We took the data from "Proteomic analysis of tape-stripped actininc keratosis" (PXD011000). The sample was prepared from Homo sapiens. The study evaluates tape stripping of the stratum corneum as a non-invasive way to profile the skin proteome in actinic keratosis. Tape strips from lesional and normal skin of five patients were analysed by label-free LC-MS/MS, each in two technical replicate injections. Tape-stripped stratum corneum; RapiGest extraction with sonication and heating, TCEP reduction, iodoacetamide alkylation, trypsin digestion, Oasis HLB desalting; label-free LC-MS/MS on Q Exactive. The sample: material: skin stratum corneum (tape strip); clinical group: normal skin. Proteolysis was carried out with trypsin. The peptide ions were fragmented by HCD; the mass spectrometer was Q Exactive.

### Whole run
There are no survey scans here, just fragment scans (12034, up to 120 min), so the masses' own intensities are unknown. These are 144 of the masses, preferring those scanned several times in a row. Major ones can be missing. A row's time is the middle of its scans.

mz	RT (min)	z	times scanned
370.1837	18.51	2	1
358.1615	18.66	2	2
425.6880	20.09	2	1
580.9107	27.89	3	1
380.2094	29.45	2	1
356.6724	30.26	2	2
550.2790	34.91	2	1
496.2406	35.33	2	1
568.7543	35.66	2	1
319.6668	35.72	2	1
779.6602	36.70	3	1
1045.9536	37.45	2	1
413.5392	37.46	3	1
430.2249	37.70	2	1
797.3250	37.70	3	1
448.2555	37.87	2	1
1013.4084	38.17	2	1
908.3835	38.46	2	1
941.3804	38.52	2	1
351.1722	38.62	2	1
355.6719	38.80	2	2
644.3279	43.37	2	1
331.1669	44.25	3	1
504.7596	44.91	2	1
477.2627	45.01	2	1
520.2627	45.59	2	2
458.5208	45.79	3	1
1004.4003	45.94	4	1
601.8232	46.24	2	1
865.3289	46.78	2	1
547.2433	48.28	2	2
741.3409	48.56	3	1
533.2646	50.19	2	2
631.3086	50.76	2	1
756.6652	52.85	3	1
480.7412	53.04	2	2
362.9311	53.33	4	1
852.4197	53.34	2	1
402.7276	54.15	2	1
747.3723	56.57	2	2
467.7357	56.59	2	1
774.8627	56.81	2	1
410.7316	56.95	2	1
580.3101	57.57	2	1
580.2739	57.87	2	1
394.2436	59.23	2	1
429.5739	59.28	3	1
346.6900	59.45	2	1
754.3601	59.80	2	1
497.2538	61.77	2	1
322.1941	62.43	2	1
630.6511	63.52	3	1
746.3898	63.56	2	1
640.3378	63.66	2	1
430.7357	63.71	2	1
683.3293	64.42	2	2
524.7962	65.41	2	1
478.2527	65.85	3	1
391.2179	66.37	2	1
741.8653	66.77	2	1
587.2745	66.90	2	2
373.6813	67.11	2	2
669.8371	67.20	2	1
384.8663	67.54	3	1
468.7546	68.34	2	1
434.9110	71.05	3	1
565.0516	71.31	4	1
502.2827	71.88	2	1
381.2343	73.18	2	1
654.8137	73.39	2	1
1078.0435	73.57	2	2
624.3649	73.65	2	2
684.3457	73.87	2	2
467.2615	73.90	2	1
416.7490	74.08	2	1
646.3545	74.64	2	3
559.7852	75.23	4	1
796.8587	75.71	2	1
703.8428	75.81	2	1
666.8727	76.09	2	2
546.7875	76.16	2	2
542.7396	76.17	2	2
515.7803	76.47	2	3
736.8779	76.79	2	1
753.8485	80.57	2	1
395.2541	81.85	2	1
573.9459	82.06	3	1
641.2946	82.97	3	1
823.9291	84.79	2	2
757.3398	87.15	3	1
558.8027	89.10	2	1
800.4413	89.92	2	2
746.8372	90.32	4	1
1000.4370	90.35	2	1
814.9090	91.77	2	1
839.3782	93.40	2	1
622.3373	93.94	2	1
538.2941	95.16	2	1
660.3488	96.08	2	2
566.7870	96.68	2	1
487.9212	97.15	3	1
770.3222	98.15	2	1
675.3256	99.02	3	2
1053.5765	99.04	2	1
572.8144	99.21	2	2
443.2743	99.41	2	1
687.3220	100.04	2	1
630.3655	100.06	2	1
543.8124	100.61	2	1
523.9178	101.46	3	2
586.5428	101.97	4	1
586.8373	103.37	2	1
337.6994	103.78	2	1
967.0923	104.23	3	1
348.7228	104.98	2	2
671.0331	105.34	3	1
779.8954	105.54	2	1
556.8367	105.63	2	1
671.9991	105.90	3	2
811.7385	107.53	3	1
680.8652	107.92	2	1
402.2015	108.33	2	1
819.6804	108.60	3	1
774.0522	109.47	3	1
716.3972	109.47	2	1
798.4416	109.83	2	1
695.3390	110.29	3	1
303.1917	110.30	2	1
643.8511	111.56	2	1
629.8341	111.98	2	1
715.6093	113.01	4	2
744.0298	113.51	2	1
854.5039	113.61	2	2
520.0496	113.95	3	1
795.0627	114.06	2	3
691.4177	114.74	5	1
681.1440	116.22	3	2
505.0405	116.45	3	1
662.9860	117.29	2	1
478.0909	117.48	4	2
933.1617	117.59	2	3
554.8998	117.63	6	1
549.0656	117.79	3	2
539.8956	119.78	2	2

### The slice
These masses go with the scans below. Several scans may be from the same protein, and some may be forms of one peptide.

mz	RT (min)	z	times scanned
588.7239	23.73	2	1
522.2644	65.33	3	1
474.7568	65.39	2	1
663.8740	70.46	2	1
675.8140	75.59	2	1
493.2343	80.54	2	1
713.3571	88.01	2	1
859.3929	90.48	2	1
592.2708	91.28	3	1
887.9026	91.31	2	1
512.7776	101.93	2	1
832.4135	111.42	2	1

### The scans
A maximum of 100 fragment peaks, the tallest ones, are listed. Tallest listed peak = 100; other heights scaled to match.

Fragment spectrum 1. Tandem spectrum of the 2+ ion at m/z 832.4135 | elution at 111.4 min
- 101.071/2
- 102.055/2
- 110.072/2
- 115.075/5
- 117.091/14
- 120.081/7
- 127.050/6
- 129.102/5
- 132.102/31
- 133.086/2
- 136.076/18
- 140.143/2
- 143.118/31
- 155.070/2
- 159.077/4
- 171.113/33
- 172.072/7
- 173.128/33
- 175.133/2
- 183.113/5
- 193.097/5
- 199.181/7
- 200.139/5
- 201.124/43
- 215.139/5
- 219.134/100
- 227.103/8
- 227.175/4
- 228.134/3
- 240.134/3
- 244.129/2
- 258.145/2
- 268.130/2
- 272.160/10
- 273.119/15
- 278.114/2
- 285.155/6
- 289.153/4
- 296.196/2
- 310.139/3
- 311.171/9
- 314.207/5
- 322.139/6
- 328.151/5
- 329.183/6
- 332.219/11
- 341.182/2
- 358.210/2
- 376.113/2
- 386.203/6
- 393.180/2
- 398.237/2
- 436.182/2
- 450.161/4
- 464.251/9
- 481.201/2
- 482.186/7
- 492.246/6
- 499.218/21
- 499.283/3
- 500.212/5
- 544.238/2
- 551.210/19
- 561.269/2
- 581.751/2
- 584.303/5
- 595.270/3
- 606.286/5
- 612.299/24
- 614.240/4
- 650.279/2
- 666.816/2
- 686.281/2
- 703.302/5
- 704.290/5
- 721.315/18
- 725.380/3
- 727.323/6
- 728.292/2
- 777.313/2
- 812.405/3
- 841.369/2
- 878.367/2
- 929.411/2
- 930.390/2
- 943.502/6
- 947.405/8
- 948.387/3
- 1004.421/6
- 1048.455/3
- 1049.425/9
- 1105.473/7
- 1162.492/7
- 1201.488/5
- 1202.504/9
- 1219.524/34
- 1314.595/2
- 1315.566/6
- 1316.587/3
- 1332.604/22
Proposed sequence: AVTGYNDPETGNIISL
Estimated probability: 99%
Alternatives: -
Protein: Desmoplakin (DSP, P15924)
Labelled peaks:
132.102: y1
219.134: y2
332.219: y3
943.502: y9
171.113: b2
272.160: b3
329.183: b4
492.246: b5
606.286: b6
721.315: b7
947.405: b9
1048.455: b10
1105.473: b11
1219.524: b12
1332.604: b13
201.124: y2-H2O
314.207: y3-H2O
311.171: b4-H2O
703.302: b7-H2O
704.290: b7-NH3
929.411: b9-H2O
930.390: b9-NH3
1202.504: b12-NH3
1314.595: b13-H2O
1315.566: b13-NH3
143.118: a2
464.251: a5
159.077: TG internal
172.072: GN internal
199.181: II-CO internal
200.139: NI-CO internal
227.103: PE internal
227.175: II internal
228.134: NI internal
240.134: VTG-H2O internal
258.145: VTG internal
273.119: TGN internal
278.114: YN internal
285.155: GNI internal
310.139: PET-H2O internal
322.139: TGY internal
328.151: PET internal
386.203: TGNI internal
398.237: GNII internal
436.182: TGYN internal
450.161: GYND internal
499.218: PETGN internal
612.299: PETGNI internal
102.055: imm(E)
136.076: imm(Y)

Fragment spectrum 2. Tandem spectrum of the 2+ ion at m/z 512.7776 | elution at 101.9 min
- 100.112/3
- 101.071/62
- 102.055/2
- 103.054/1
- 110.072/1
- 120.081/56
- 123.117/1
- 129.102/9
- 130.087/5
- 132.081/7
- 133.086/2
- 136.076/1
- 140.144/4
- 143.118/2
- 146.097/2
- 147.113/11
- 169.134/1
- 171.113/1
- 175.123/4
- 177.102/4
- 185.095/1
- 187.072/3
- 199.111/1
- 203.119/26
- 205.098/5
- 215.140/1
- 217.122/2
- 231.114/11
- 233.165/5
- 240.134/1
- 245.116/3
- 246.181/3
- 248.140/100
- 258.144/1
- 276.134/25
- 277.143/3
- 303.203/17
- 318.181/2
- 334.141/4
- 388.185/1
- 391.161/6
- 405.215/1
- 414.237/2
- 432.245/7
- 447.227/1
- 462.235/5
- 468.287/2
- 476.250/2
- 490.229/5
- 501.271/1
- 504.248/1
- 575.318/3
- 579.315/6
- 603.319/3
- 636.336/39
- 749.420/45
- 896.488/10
Proposed sequence: (+57.02)-AFIGFEGVK
Estimated probability: 85%
Alternatives: -
Protein: Desmoplakin (DSP, P15924)
Labelled peaks:
147.113: y1
246.181: y2
303.203: y3
432.245: y4
579.315: y5
636.336: y6
749.420: y7
896.488: y8
276.134: b2
129.102: y1-H2O
130.087: y1-NH3
414.237: y4-H2O
101.071: a1
248.140: a2
143.118: IG-CO internal
171.113: IG internal
177.102: GF-CO internal
187.072: EG internal
205.098: GF internal
318.181: FIG internal
334.141: GFE internal
391.161: GFEG internal
447.227: IGFE internal
102.055: imm(E)
120.081: imm(F)

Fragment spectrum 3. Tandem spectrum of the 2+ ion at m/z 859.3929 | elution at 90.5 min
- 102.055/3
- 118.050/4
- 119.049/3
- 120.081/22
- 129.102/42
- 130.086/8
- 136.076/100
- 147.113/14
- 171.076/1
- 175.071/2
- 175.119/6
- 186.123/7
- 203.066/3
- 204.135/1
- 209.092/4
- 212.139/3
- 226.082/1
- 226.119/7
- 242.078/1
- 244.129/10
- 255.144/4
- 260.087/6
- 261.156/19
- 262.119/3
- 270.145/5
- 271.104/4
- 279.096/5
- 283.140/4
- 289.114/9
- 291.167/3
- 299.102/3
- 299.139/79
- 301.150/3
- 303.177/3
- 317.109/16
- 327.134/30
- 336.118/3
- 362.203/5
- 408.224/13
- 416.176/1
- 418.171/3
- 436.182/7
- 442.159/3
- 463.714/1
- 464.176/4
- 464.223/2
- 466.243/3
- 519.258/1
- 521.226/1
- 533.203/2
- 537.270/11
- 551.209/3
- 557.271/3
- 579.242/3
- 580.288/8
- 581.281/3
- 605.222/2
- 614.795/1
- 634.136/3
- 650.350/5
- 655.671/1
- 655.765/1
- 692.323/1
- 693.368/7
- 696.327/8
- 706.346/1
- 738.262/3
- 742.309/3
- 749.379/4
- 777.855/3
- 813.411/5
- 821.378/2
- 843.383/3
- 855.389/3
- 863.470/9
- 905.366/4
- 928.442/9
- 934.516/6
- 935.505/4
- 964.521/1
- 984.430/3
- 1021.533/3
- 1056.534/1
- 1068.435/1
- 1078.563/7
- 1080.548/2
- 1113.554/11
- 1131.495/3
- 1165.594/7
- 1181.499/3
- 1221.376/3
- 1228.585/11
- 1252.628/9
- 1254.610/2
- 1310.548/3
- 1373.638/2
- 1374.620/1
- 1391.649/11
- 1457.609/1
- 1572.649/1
Proposed sequence: YYYDGKDYIEFNK
Estimated probability: 99%
Alternatives: -
Protein: Zinc-alpha-2-glycoprotein (AZGP1, P25311)
Labelled peaks:
147.113: y1
261.156: y2
408.224: y3
537.270: y4
650.350: y5
813.411: y6
928.442: y7
1056.534: y8
1113.554: y9
1228.585: y10
614.795: y10²⁺
1391.649: y11
696.327: y11²⁺
777.855: y12²⁺
327.134: b2
605.222: b4
905.366: b7
1068.435: b8
1181.499: b9
1310.548: b10
1457.609: b11
129.102: y1-H2O
130.086: y1-NH3
244.129: y2-NH3
519.258: y4-H2O
1373.638: y11-H2O
1374.620: y11-NH3
299.139: a2
186.123: GK internal
262.119: FN internal
279.096: YD internal
301.150: DGK internal
336.118: YDG internal
416.176: DGKD internal
442.159: YYD internal
521.226: DYIE internal
102.055: imm(E)
120.081: imm(F)
136.076: imm(Y)

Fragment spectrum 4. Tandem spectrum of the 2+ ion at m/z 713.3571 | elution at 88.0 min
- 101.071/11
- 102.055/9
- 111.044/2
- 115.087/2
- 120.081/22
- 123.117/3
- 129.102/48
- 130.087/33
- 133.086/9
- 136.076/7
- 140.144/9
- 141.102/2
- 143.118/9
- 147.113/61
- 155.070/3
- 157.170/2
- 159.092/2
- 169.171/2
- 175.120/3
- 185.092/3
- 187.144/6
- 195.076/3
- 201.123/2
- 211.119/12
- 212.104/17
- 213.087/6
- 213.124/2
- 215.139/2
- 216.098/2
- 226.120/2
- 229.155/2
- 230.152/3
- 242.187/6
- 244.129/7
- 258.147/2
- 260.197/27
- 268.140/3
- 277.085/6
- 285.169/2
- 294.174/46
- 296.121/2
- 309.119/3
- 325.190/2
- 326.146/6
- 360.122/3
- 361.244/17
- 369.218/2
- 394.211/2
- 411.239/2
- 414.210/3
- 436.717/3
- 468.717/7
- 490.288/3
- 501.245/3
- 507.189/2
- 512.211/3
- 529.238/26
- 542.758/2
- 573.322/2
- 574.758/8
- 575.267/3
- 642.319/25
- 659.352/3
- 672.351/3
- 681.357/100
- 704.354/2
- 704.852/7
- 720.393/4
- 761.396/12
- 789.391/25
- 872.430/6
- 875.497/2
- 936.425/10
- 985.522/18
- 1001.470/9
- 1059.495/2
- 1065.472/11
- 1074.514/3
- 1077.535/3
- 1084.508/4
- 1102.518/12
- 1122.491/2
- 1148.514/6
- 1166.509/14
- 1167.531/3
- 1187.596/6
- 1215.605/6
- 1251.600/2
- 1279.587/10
Proposed sequence: (+57.02)-AREDIFM(+15.99)ETLK
Estimated probability: 60%
Alternatives: ARE(+57.02)DIFM(+15.99)ETLK [5%]
Protein: Zinc-alpha-2-glycoprotein (AZGP1, P25311), if the peptide is right
Labelled peaks, assuming the first:
147.113: y1
260.197: y2
361.244: y3
490.288: y4
285.169: b2
414.210: b3
529.238: b4
642.319: b5
789.391: b6
936.425: b7
468.717: b7²⁺
1065.472: b8
1166.509: b9
1279.587: b10
129.102: y1-H2O
130.087: y1-NH3
242.187: y2-H2O
573.322: y5-CH4SO
720.393: y6-CH4SO
268.140: b2-NH3
512.211: b4-NH3
872.430: b7-CH4SO
1001.470: b8-CH4SO
1102.518: b9-CH4SO
1148.514: b9-H2O
574.758: b9-H2O²⁺
1215.605: b10-CH4SO
101.071: a1
501.245: a4
761.396: a6
1251.600: a10
681.357: precursor-CH4SO²⁺
704.354: precursor-H2O²⁺
704.852: precursor-NH3²⁺
187.144: TL-CO internal
215.139: TL internal
277.085: M(+15.99)E internal
102.055: imm(E)
120.081: imm(F)

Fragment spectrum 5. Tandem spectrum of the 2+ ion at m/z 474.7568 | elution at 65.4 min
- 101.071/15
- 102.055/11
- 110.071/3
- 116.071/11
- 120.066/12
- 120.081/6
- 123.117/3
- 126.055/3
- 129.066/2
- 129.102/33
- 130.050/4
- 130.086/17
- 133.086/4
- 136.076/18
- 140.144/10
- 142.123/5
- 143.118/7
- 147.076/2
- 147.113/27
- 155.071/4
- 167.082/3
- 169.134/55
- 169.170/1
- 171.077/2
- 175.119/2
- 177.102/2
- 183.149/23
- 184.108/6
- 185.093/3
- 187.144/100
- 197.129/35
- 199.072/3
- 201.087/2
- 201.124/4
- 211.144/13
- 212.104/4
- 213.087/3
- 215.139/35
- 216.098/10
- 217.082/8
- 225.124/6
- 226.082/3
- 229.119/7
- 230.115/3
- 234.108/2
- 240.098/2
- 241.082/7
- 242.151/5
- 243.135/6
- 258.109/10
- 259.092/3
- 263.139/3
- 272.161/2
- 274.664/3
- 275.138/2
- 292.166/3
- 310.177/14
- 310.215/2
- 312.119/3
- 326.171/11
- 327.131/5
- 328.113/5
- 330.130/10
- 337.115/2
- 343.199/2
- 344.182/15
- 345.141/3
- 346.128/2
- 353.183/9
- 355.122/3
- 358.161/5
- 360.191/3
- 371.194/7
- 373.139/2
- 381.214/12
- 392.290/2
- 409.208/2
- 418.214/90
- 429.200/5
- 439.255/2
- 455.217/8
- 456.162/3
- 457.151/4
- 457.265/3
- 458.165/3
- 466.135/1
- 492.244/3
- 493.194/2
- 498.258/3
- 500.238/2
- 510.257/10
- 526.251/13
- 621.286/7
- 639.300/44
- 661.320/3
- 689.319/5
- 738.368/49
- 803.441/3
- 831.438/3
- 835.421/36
Proposed sequence: LPVEEAYK
Estimated probability: 99%
Alternatives: -
Protein: Desmoplakin (DSP, P15924)
Labelled peaks:
147.113: y1
310.177: y2
381.214: y3
510.257: y4
639.300: y5
738.368: y6
835.421: y7
418.214: y7²⁺
211.144: b2
310.215: b3
439.255: b4
129.102: y1-H2O
130.086: y1-NH3
292.166: y2-H2O
492.244: y4-H2O
621.286: y5-H2O
409.208: y7-H2O²⁺
183.149: a2
312.119: EEA-H2O internal
326.171: PVE internal
330.130: EEA internal
358.161: VEE internal
429.200: VEEA internal
455.217: PVEE internal
493.194: EEAY internal
526.251: PVEEA internal
689.319: PVEEAY internal
102.055: imm(E)
136.076: imm(Y)

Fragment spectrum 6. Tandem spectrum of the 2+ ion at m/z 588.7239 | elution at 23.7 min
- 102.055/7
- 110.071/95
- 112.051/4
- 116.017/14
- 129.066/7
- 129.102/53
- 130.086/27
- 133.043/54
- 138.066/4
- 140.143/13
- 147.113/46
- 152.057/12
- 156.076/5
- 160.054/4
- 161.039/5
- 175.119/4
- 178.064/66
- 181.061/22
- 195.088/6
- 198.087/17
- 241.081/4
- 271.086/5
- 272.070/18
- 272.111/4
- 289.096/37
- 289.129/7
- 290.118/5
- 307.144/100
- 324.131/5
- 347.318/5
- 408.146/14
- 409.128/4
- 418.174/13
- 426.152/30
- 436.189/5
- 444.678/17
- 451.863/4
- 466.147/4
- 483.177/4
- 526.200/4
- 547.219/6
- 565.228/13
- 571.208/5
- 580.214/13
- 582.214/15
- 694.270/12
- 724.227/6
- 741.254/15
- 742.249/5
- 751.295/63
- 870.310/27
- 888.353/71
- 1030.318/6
Proposed sequence: C(+57.02)QHGEEEC(+57.02)K
Estimated probability: 99%
Alternatives: -
Protein: Gamma-interferon-inducible lysosomal thiol reductase (IFI30, P13284)
Labelled peaks:
147.113: y1
307.144: y2
436.189: y3
565.228: y4
694.270: y5
751.295: y6
888.353: y7
444.678: y7²⁺
289.096: b2
426.152: b3
483.177: b4
741.254: b6
870.310: b7
1030.318: b8
129.102: y1-H2O
130.086: y1-NH3
290.118: y2-NH3
418.174: y3-H2O
547.219: y4-H2O
271.086: b2-H2O
272.070: b2-NH3
408.146: b3-H2O
409.128: b3-NH3
466.147: b4-NH3
724.227: b6-NH3
133.043: a1
580.214: precursor-NH3²⁺
195.088: HG internal
324.131: HGE internal
102.055: imm(E)
110.071: imm(H)

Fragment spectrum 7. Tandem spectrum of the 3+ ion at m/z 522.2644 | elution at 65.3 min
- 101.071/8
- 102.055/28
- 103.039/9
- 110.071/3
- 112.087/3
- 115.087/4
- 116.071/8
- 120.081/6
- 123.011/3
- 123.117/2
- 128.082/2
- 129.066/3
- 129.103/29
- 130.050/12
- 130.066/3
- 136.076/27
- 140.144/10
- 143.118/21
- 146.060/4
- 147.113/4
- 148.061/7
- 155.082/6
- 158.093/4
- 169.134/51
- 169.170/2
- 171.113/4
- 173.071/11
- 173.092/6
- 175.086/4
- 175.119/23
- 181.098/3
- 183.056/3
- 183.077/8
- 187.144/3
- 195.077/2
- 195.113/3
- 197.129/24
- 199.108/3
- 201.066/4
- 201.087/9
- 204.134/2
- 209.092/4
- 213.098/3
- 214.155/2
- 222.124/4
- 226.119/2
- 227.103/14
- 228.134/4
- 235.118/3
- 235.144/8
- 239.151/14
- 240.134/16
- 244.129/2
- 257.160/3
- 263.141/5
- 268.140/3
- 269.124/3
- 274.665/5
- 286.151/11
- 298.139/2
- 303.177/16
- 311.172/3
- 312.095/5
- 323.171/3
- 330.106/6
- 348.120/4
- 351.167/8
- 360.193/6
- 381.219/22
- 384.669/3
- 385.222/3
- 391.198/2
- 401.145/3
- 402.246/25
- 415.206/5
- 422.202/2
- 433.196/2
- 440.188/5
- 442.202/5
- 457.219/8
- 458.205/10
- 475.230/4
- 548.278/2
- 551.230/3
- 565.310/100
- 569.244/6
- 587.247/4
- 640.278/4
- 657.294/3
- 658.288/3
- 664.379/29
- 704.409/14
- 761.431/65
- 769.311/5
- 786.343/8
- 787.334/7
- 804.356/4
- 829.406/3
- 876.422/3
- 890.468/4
Proposed sequence: QKW(+31.99)EAEPVYVQR
Estimated probability: 90%
Alternatives: -
Protein: Zinc-alpha-2-glycoprotein (AZGP1, P25311)
Labelled peaks:
175.119: y1
303.177: y2
402.246: y3
565.310: y4
664.379: y5
761.431: y6
381.219: y6²⁺
890.468: y7
257.160: b2
475.230: b3
804.356: b6
158.093: y1-NH3
286.151: y2-NH3
385.222: y3-NH3
548.278: y4-NH3
239.151: b2-H2O
240.134: b2-NH3
120.081: b2-H2O²⁺
457.219: b3-H2O
458.205: b3-NH3
587.247: b4-NH3
657.294: b5-H2O
658.288: b5-NH3
786.343: b6-H2O
787.334: b6-NH3
442.202: b7-H2O²⁺
101.071: a1
169.134: PV-CO internal
173.092: EA-CO internal
183.077: EA-H2O internal
197.129: PV internal
199.108: EP-CO internal
201.087: EA internal
209.092: EP-H2O internal
227.103: EP internal
228.134: VQ internal
235.144: VY-CO internal
263.141: VY internal
298.139: AEP internal
330.106: W(+31.99)E-H2O internal
348.120: W(+31.99)E internal
360.193: PVY internal
391.198: YVQ internal
102.055: imm(E)
112.087: imm(R-NH3)
136.076: imm(Y)

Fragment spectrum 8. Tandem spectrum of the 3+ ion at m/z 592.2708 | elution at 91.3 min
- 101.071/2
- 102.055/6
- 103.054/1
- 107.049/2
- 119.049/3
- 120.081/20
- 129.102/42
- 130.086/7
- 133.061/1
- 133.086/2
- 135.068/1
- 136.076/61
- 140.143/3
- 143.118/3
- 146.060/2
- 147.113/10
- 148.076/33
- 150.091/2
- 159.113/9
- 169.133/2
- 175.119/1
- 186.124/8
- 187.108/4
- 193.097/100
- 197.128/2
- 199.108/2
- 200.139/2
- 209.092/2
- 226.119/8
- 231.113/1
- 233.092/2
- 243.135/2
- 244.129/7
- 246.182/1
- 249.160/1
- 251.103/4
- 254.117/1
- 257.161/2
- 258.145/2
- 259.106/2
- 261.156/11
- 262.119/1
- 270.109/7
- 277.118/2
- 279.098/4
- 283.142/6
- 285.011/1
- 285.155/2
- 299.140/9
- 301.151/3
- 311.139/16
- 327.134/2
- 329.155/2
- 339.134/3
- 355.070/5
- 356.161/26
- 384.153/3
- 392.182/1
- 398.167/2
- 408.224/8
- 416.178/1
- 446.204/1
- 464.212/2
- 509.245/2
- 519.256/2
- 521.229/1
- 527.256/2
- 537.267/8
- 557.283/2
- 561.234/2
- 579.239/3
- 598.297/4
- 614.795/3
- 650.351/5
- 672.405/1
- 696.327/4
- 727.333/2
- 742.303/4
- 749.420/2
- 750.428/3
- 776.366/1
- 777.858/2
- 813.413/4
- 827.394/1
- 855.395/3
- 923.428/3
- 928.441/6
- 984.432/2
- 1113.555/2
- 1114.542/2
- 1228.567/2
Relative to scan 3, the neutral mass is about 57.02 Da heavier. The peaks in common include that scan's y4, y5, y6, y7, y9, y10²⁺, y11²⁺ and y12²⁺. Moved by the same mass: scan 3's b2 to 384.153.
Proposed sequence: (+57.02)-YYYDGKDYIEFNK
Estimated probability: 90%
Alternatives: -
Protein: Zinc-alpha-2-glycoprotein (AZGP1, P25311)
Labelled peaks:
147.113: y1
261.156: y2
408.224: y3
537.267: y4
650.351: y5
813.413: y6
928.441: y7
1113.555: y9
557.283: y9²⁺
614.795: y10²⁺
696.327: y11²⁺
777.858: y12²⁺
384.153: b2
129.102: y1-H2O
130.086: y1-NH3
244.129: y2-NH3
519.256: y4-H2O
193.097: a1
356.161: a2
186.124: GK internal
243.135: IE internal
251.103: YD-CO internal
259.106: EF-H2O internal
262.119: FN internal
277.118: EF internal
279.098: YD internal
299.140: YY-CO internal
301.151: DGK internal
327.134: YY internal
392.182: DYI internal
416.178: DGKD internal
464.212: YDGK internal
102.055: imm(E)
120.081: imm(F)
136.076: imm(Y)

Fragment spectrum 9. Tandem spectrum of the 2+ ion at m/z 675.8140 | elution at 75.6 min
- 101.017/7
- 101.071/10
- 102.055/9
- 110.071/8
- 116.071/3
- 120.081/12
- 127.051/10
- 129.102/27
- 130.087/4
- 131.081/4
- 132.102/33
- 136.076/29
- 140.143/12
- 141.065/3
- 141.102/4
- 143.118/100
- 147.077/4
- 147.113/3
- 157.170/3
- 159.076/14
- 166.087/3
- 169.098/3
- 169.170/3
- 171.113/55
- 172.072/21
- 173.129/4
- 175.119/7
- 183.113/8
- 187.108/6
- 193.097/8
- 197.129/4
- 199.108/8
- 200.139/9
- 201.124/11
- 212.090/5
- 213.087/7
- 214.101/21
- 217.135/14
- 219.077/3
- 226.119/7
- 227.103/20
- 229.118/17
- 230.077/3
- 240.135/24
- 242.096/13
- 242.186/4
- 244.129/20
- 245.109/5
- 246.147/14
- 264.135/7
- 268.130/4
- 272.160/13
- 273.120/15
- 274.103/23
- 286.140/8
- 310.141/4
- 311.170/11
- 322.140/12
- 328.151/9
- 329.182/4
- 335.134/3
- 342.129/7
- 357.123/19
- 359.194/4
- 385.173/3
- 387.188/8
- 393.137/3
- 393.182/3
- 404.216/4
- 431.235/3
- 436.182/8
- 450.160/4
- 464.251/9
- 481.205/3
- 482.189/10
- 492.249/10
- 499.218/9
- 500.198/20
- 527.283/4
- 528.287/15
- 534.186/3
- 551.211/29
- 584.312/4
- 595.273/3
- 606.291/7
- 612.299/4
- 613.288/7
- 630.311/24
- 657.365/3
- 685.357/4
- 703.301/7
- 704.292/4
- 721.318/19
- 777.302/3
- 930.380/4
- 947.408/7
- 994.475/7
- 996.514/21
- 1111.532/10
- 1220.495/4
Relative to scan 1, the neutral mass is about 313.20 Da lighter. Recurring here: that scan's b2, b3, b4, b5, b6, b7, b9 and y1. Moved by the same mass: scan 1's y9 to 630.311 (y6 here).
Proposed sequence: AVTGYNDPETGNI
Estimated probability: 99%
Alternatives: -
Protein: Desmoplakin (DSP, P15924)
Labelled peaks:
132.102: y1
246.147: y2
404.216: y4
630.311: y6
171.113: b2
272.160: b3
329.182: b4
492.249: b5
606.291: b6
721.318: b7
947.408: b9
229.118: y2-NH3
286.140: y3-NH3
387.188: y4-NH3
612.299: y6-H2O
613.288: y6-NH3
311.170: b4-H2O
703.301: b7-H2O
704.292: b7-NH3
930.380: b9-NH3
143.118: a2
464.251: a5
273.120: TGN internal
310.141: PET-H2O internal
322.140: TGY internal
328.151: PET internal
335.134: GYN internal
342.129: DPE internal
385.173: PETG internal
436.182: TGYN internal
450.160: GYND internal
499.218: PETGN internal
102.055: imm(E)
136.076: imm(Y)

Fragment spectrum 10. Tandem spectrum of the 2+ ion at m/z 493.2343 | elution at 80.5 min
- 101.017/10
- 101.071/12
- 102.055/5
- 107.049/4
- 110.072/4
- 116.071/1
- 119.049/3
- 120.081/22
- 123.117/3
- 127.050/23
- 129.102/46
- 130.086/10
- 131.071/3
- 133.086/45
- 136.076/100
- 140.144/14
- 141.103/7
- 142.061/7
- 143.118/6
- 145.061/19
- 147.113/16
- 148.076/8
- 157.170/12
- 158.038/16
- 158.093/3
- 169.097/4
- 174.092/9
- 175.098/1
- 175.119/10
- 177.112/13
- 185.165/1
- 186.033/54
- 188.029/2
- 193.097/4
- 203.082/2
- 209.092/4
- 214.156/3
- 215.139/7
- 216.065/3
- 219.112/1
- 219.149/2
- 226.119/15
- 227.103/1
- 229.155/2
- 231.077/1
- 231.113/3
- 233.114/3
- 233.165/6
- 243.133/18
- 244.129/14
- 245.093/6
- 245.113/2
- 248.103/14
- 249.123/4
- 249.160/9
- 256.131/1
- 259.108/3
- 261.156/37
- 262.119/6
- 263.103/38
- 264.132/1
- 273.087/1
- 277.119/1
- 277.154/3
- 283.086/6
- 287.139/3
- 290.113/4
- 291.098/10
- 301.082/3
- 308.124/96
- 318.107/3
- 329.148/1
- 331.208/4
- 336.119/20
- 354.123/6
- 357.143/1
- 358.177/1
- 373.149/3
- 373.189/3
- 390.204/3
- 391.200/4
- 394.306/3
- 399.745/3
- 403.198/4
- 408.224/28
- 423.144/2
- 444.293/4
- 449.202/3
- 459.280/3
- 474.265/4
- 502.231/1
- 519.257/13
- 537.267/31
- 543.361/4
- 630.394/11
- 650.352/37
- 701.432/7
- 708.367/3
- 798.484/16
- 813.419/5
Relative to scan 3, this peptide measures about 732.32 Da lighter. Recurring here: scan 3's y1, y2, y3, y4, y5 and y6. Shifted by that mass: scan 3's b8 to 336.119 (b2 here).
Proposed sequence: (+57.02)-DYIEFNK
Estimated probability: 85%
Alternatives: D(+57.02)YIEFNK [5%]
Protein: Zinc-alpha-2-glycoprotein (AZGP1, P25311)
Labelled peaks, assuming the first:
147.113: y1
261.156: y2
408.224: y3
537.267: y4
650.352: y5
813.419: y6
336.119: b2
449.202: b3
129.102: y1-H2O
130.086: y1-NH3
244.129: y2-NH3
391.200: y3-NH3
519.257: y4-H2O
318.107: b2-H2O
145.061: a1
308.124: a2
215.139: IE-CO internal
243.133: IE internal
249.123: EF-CO internal
249.160: YI-CO internal
259.108: EF-H2O internal
262.119: FN internal
277.119: EF internal
277.154: YI internal
390.204: IEF internal
102.055: imm(E)
120.081: imm(F)
136.076: imm(Y)

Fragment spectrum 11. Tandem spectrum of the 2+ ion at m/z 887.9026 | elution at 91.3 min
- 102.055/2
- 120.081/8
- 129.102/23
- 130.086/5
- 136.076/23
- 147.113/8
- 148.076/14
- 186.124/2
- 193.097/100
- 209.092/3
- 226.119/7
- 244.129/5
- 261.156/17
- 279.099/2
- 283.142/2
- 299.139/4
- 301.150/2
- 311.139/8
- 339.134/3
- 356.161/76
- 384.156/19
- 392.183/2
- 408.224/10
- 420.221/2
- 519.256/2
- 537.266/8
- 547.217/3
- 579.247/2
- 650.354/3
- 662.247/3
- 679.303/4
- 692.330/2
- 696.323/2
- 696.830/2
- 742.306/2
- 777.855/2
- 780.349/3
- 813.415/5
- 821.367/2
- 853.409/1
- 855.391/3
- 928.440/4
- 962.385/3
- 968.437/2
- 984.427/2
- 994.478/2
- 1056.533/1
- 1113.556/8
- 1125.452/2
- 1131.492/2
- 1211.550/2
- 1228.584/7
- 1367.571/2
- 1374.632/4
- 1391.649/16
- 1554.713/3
The same neutral mass as scan 8, at another charge and at about the same time. The peaks in common include that scan's y3, y4, y5, y6, y7, y9, y11²⁺ and y12²⁺.
Proposed sequence: (+57.02)-YYYDGKDYIEFNK
Estimated probability: 85%
Alternatives: -
Protein: Zinc-alpha-2-glycoprotein (AZGP1, P25311)
Labelled peaks:
147.113: y1
261.156: y2
408.224: y3
537.266: y4
650.354: y5
813.415: y6
928.440: y7
1056.533: y8
1113.556: y9
1228.584: y10
1391.649: y11
696.323: y11²⁺
1554.713: y12
777.855: y12²⁺
384.156: b2
547.217: b3
662.247: b4
962.385: b7
1125.452: b8
1367.571: b10
129.102: y1-H2O
130.086: y1-NH3
244.129: y2-NH3
519.256: y4-H2O
1211.550: y10-NH3
1374.632: y11-NH3
193.097: a1
356.161: a2
186.124: GK internal
279.099: YD internal
301.150: DGK internal
392.183: DYI internal
102.055: imm(E)
120.081: imm(F)
136.076: imm(Y)
696.830: y11²⁺+i

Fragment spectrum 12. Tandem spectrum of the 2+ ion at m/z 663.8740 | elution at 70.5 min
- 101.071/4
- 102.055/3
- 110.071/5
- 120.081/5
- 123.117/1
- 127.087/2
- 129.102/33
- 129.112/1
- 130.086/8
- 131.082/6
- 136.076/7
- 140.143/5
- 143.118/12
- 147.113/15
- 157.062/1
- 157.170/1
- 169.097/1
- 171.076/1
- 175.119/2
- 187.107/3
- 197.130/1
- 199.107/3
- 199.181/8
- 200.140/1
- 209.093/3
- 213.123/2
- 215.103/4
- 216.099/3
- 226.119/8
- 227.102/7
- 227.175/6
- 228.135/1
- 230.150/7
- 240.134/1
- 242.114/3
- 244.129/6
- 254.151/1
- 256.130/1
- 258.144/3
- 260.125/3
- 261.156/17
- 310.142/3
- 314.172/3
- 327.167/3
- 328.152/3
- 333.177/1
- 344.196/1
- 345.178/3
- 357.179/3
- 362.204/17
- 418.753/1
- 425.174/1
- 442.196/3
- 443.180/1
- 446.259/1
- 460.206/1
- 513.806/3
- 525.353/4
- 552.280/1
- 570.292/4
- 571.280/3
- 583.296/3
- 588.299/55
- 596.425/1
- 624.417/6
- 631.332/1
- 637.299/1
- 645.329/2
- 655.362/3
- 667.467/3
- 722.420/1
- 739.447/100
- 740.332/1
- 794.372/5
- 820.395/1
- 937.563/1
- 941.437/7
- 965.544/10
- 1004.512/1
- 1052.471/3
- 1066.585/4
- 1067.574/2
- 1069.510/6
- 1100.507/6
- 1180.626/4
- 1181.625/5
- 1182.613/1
Proposed sequence: (+57.02)-RVVIVDPETNK
Estimated probability: 55%
Alternatives: -
Protein: Desmoplakin (DSP, P15924), if the peptide is right
Labelled peaks:
147.113: y1
261.156: y2
362.204: y3
588.299: y5
525.353: b4
624.417: b5
739.447: b6
418.753: b7²⁺
965.544: b8
1066.585: b9
1180.626: b10
129.102: y1-H2O
130.086: y1-NH3
244.129: y2-NH3
344.196: y3-H2O
345.178: y3-NH3
570.292: y5-H2O
722.420: b6-NH3
596.425: a5
655.362: precursor-NH3²⁺
187.107: VD-CO internal
199.107: PE-CO internal
209.093: PE-H2O internal
215.103: VD internal
216.099: TN internal
227.102: PE internal
310.142: PET-H2O internal
328.152: PET internal
442.196: PETN internal
443.180: DPET internal
102.055: imm(E)
129.112: imm(R)
1181.625: b10+i

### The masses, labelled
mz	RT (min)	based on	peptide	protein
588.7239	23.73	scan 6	C(+57.02)QHGEEEC(+57.02)K	IFI30
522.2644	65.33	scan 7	QKW(+31.99)EAEPVYVQR	AZGP1
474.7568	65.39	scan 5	LPVEEAYK	DSP
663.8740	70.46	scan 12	(+57.02)-RVVIVDPETNK (uncertain)	DSP, if the peptide is right
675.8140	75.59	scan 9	AVTGYNDPETGNI	DSP
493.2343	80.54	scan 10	(+57.02)-DYIEFNK (site uncertain)	AZGP1
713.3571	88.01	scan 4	(+57.02)-AREDIFM(+15.99)ETLK (uncertain)	AZGP1, if the peptide is right
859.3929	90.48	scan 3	YYYDGKDYIEFNK	AZGP1
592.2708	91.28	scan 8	(+57.02)-YYYDGKDYIEFNK	AZGP1
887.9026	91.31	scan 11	(+57.02)-YYYDGKDYIEFNK	AZGP1
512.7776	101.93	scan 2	(+57.02)-AFIGFEGVK	DSP
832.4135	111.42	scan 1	AVTGYNDPETGNIISL	DSP

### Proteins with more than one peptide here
- Scans 1, 2, 5 and 9: 4 peptides of Desmoplakin (DSP, P15924). These scans cover residues 2310-2317, 2335-2350 and 2694-2702 of its 2871 residues. Scan 12 may belong here too.
- Scans 3, 7, 8, 10 and 11: 3 peptides of Zinc-alpha-2-glycoprotein (AZGP1, P25311). These scans cover residues 137-149 and 166-177 of its 298 residues. Scan 4 may belong here too.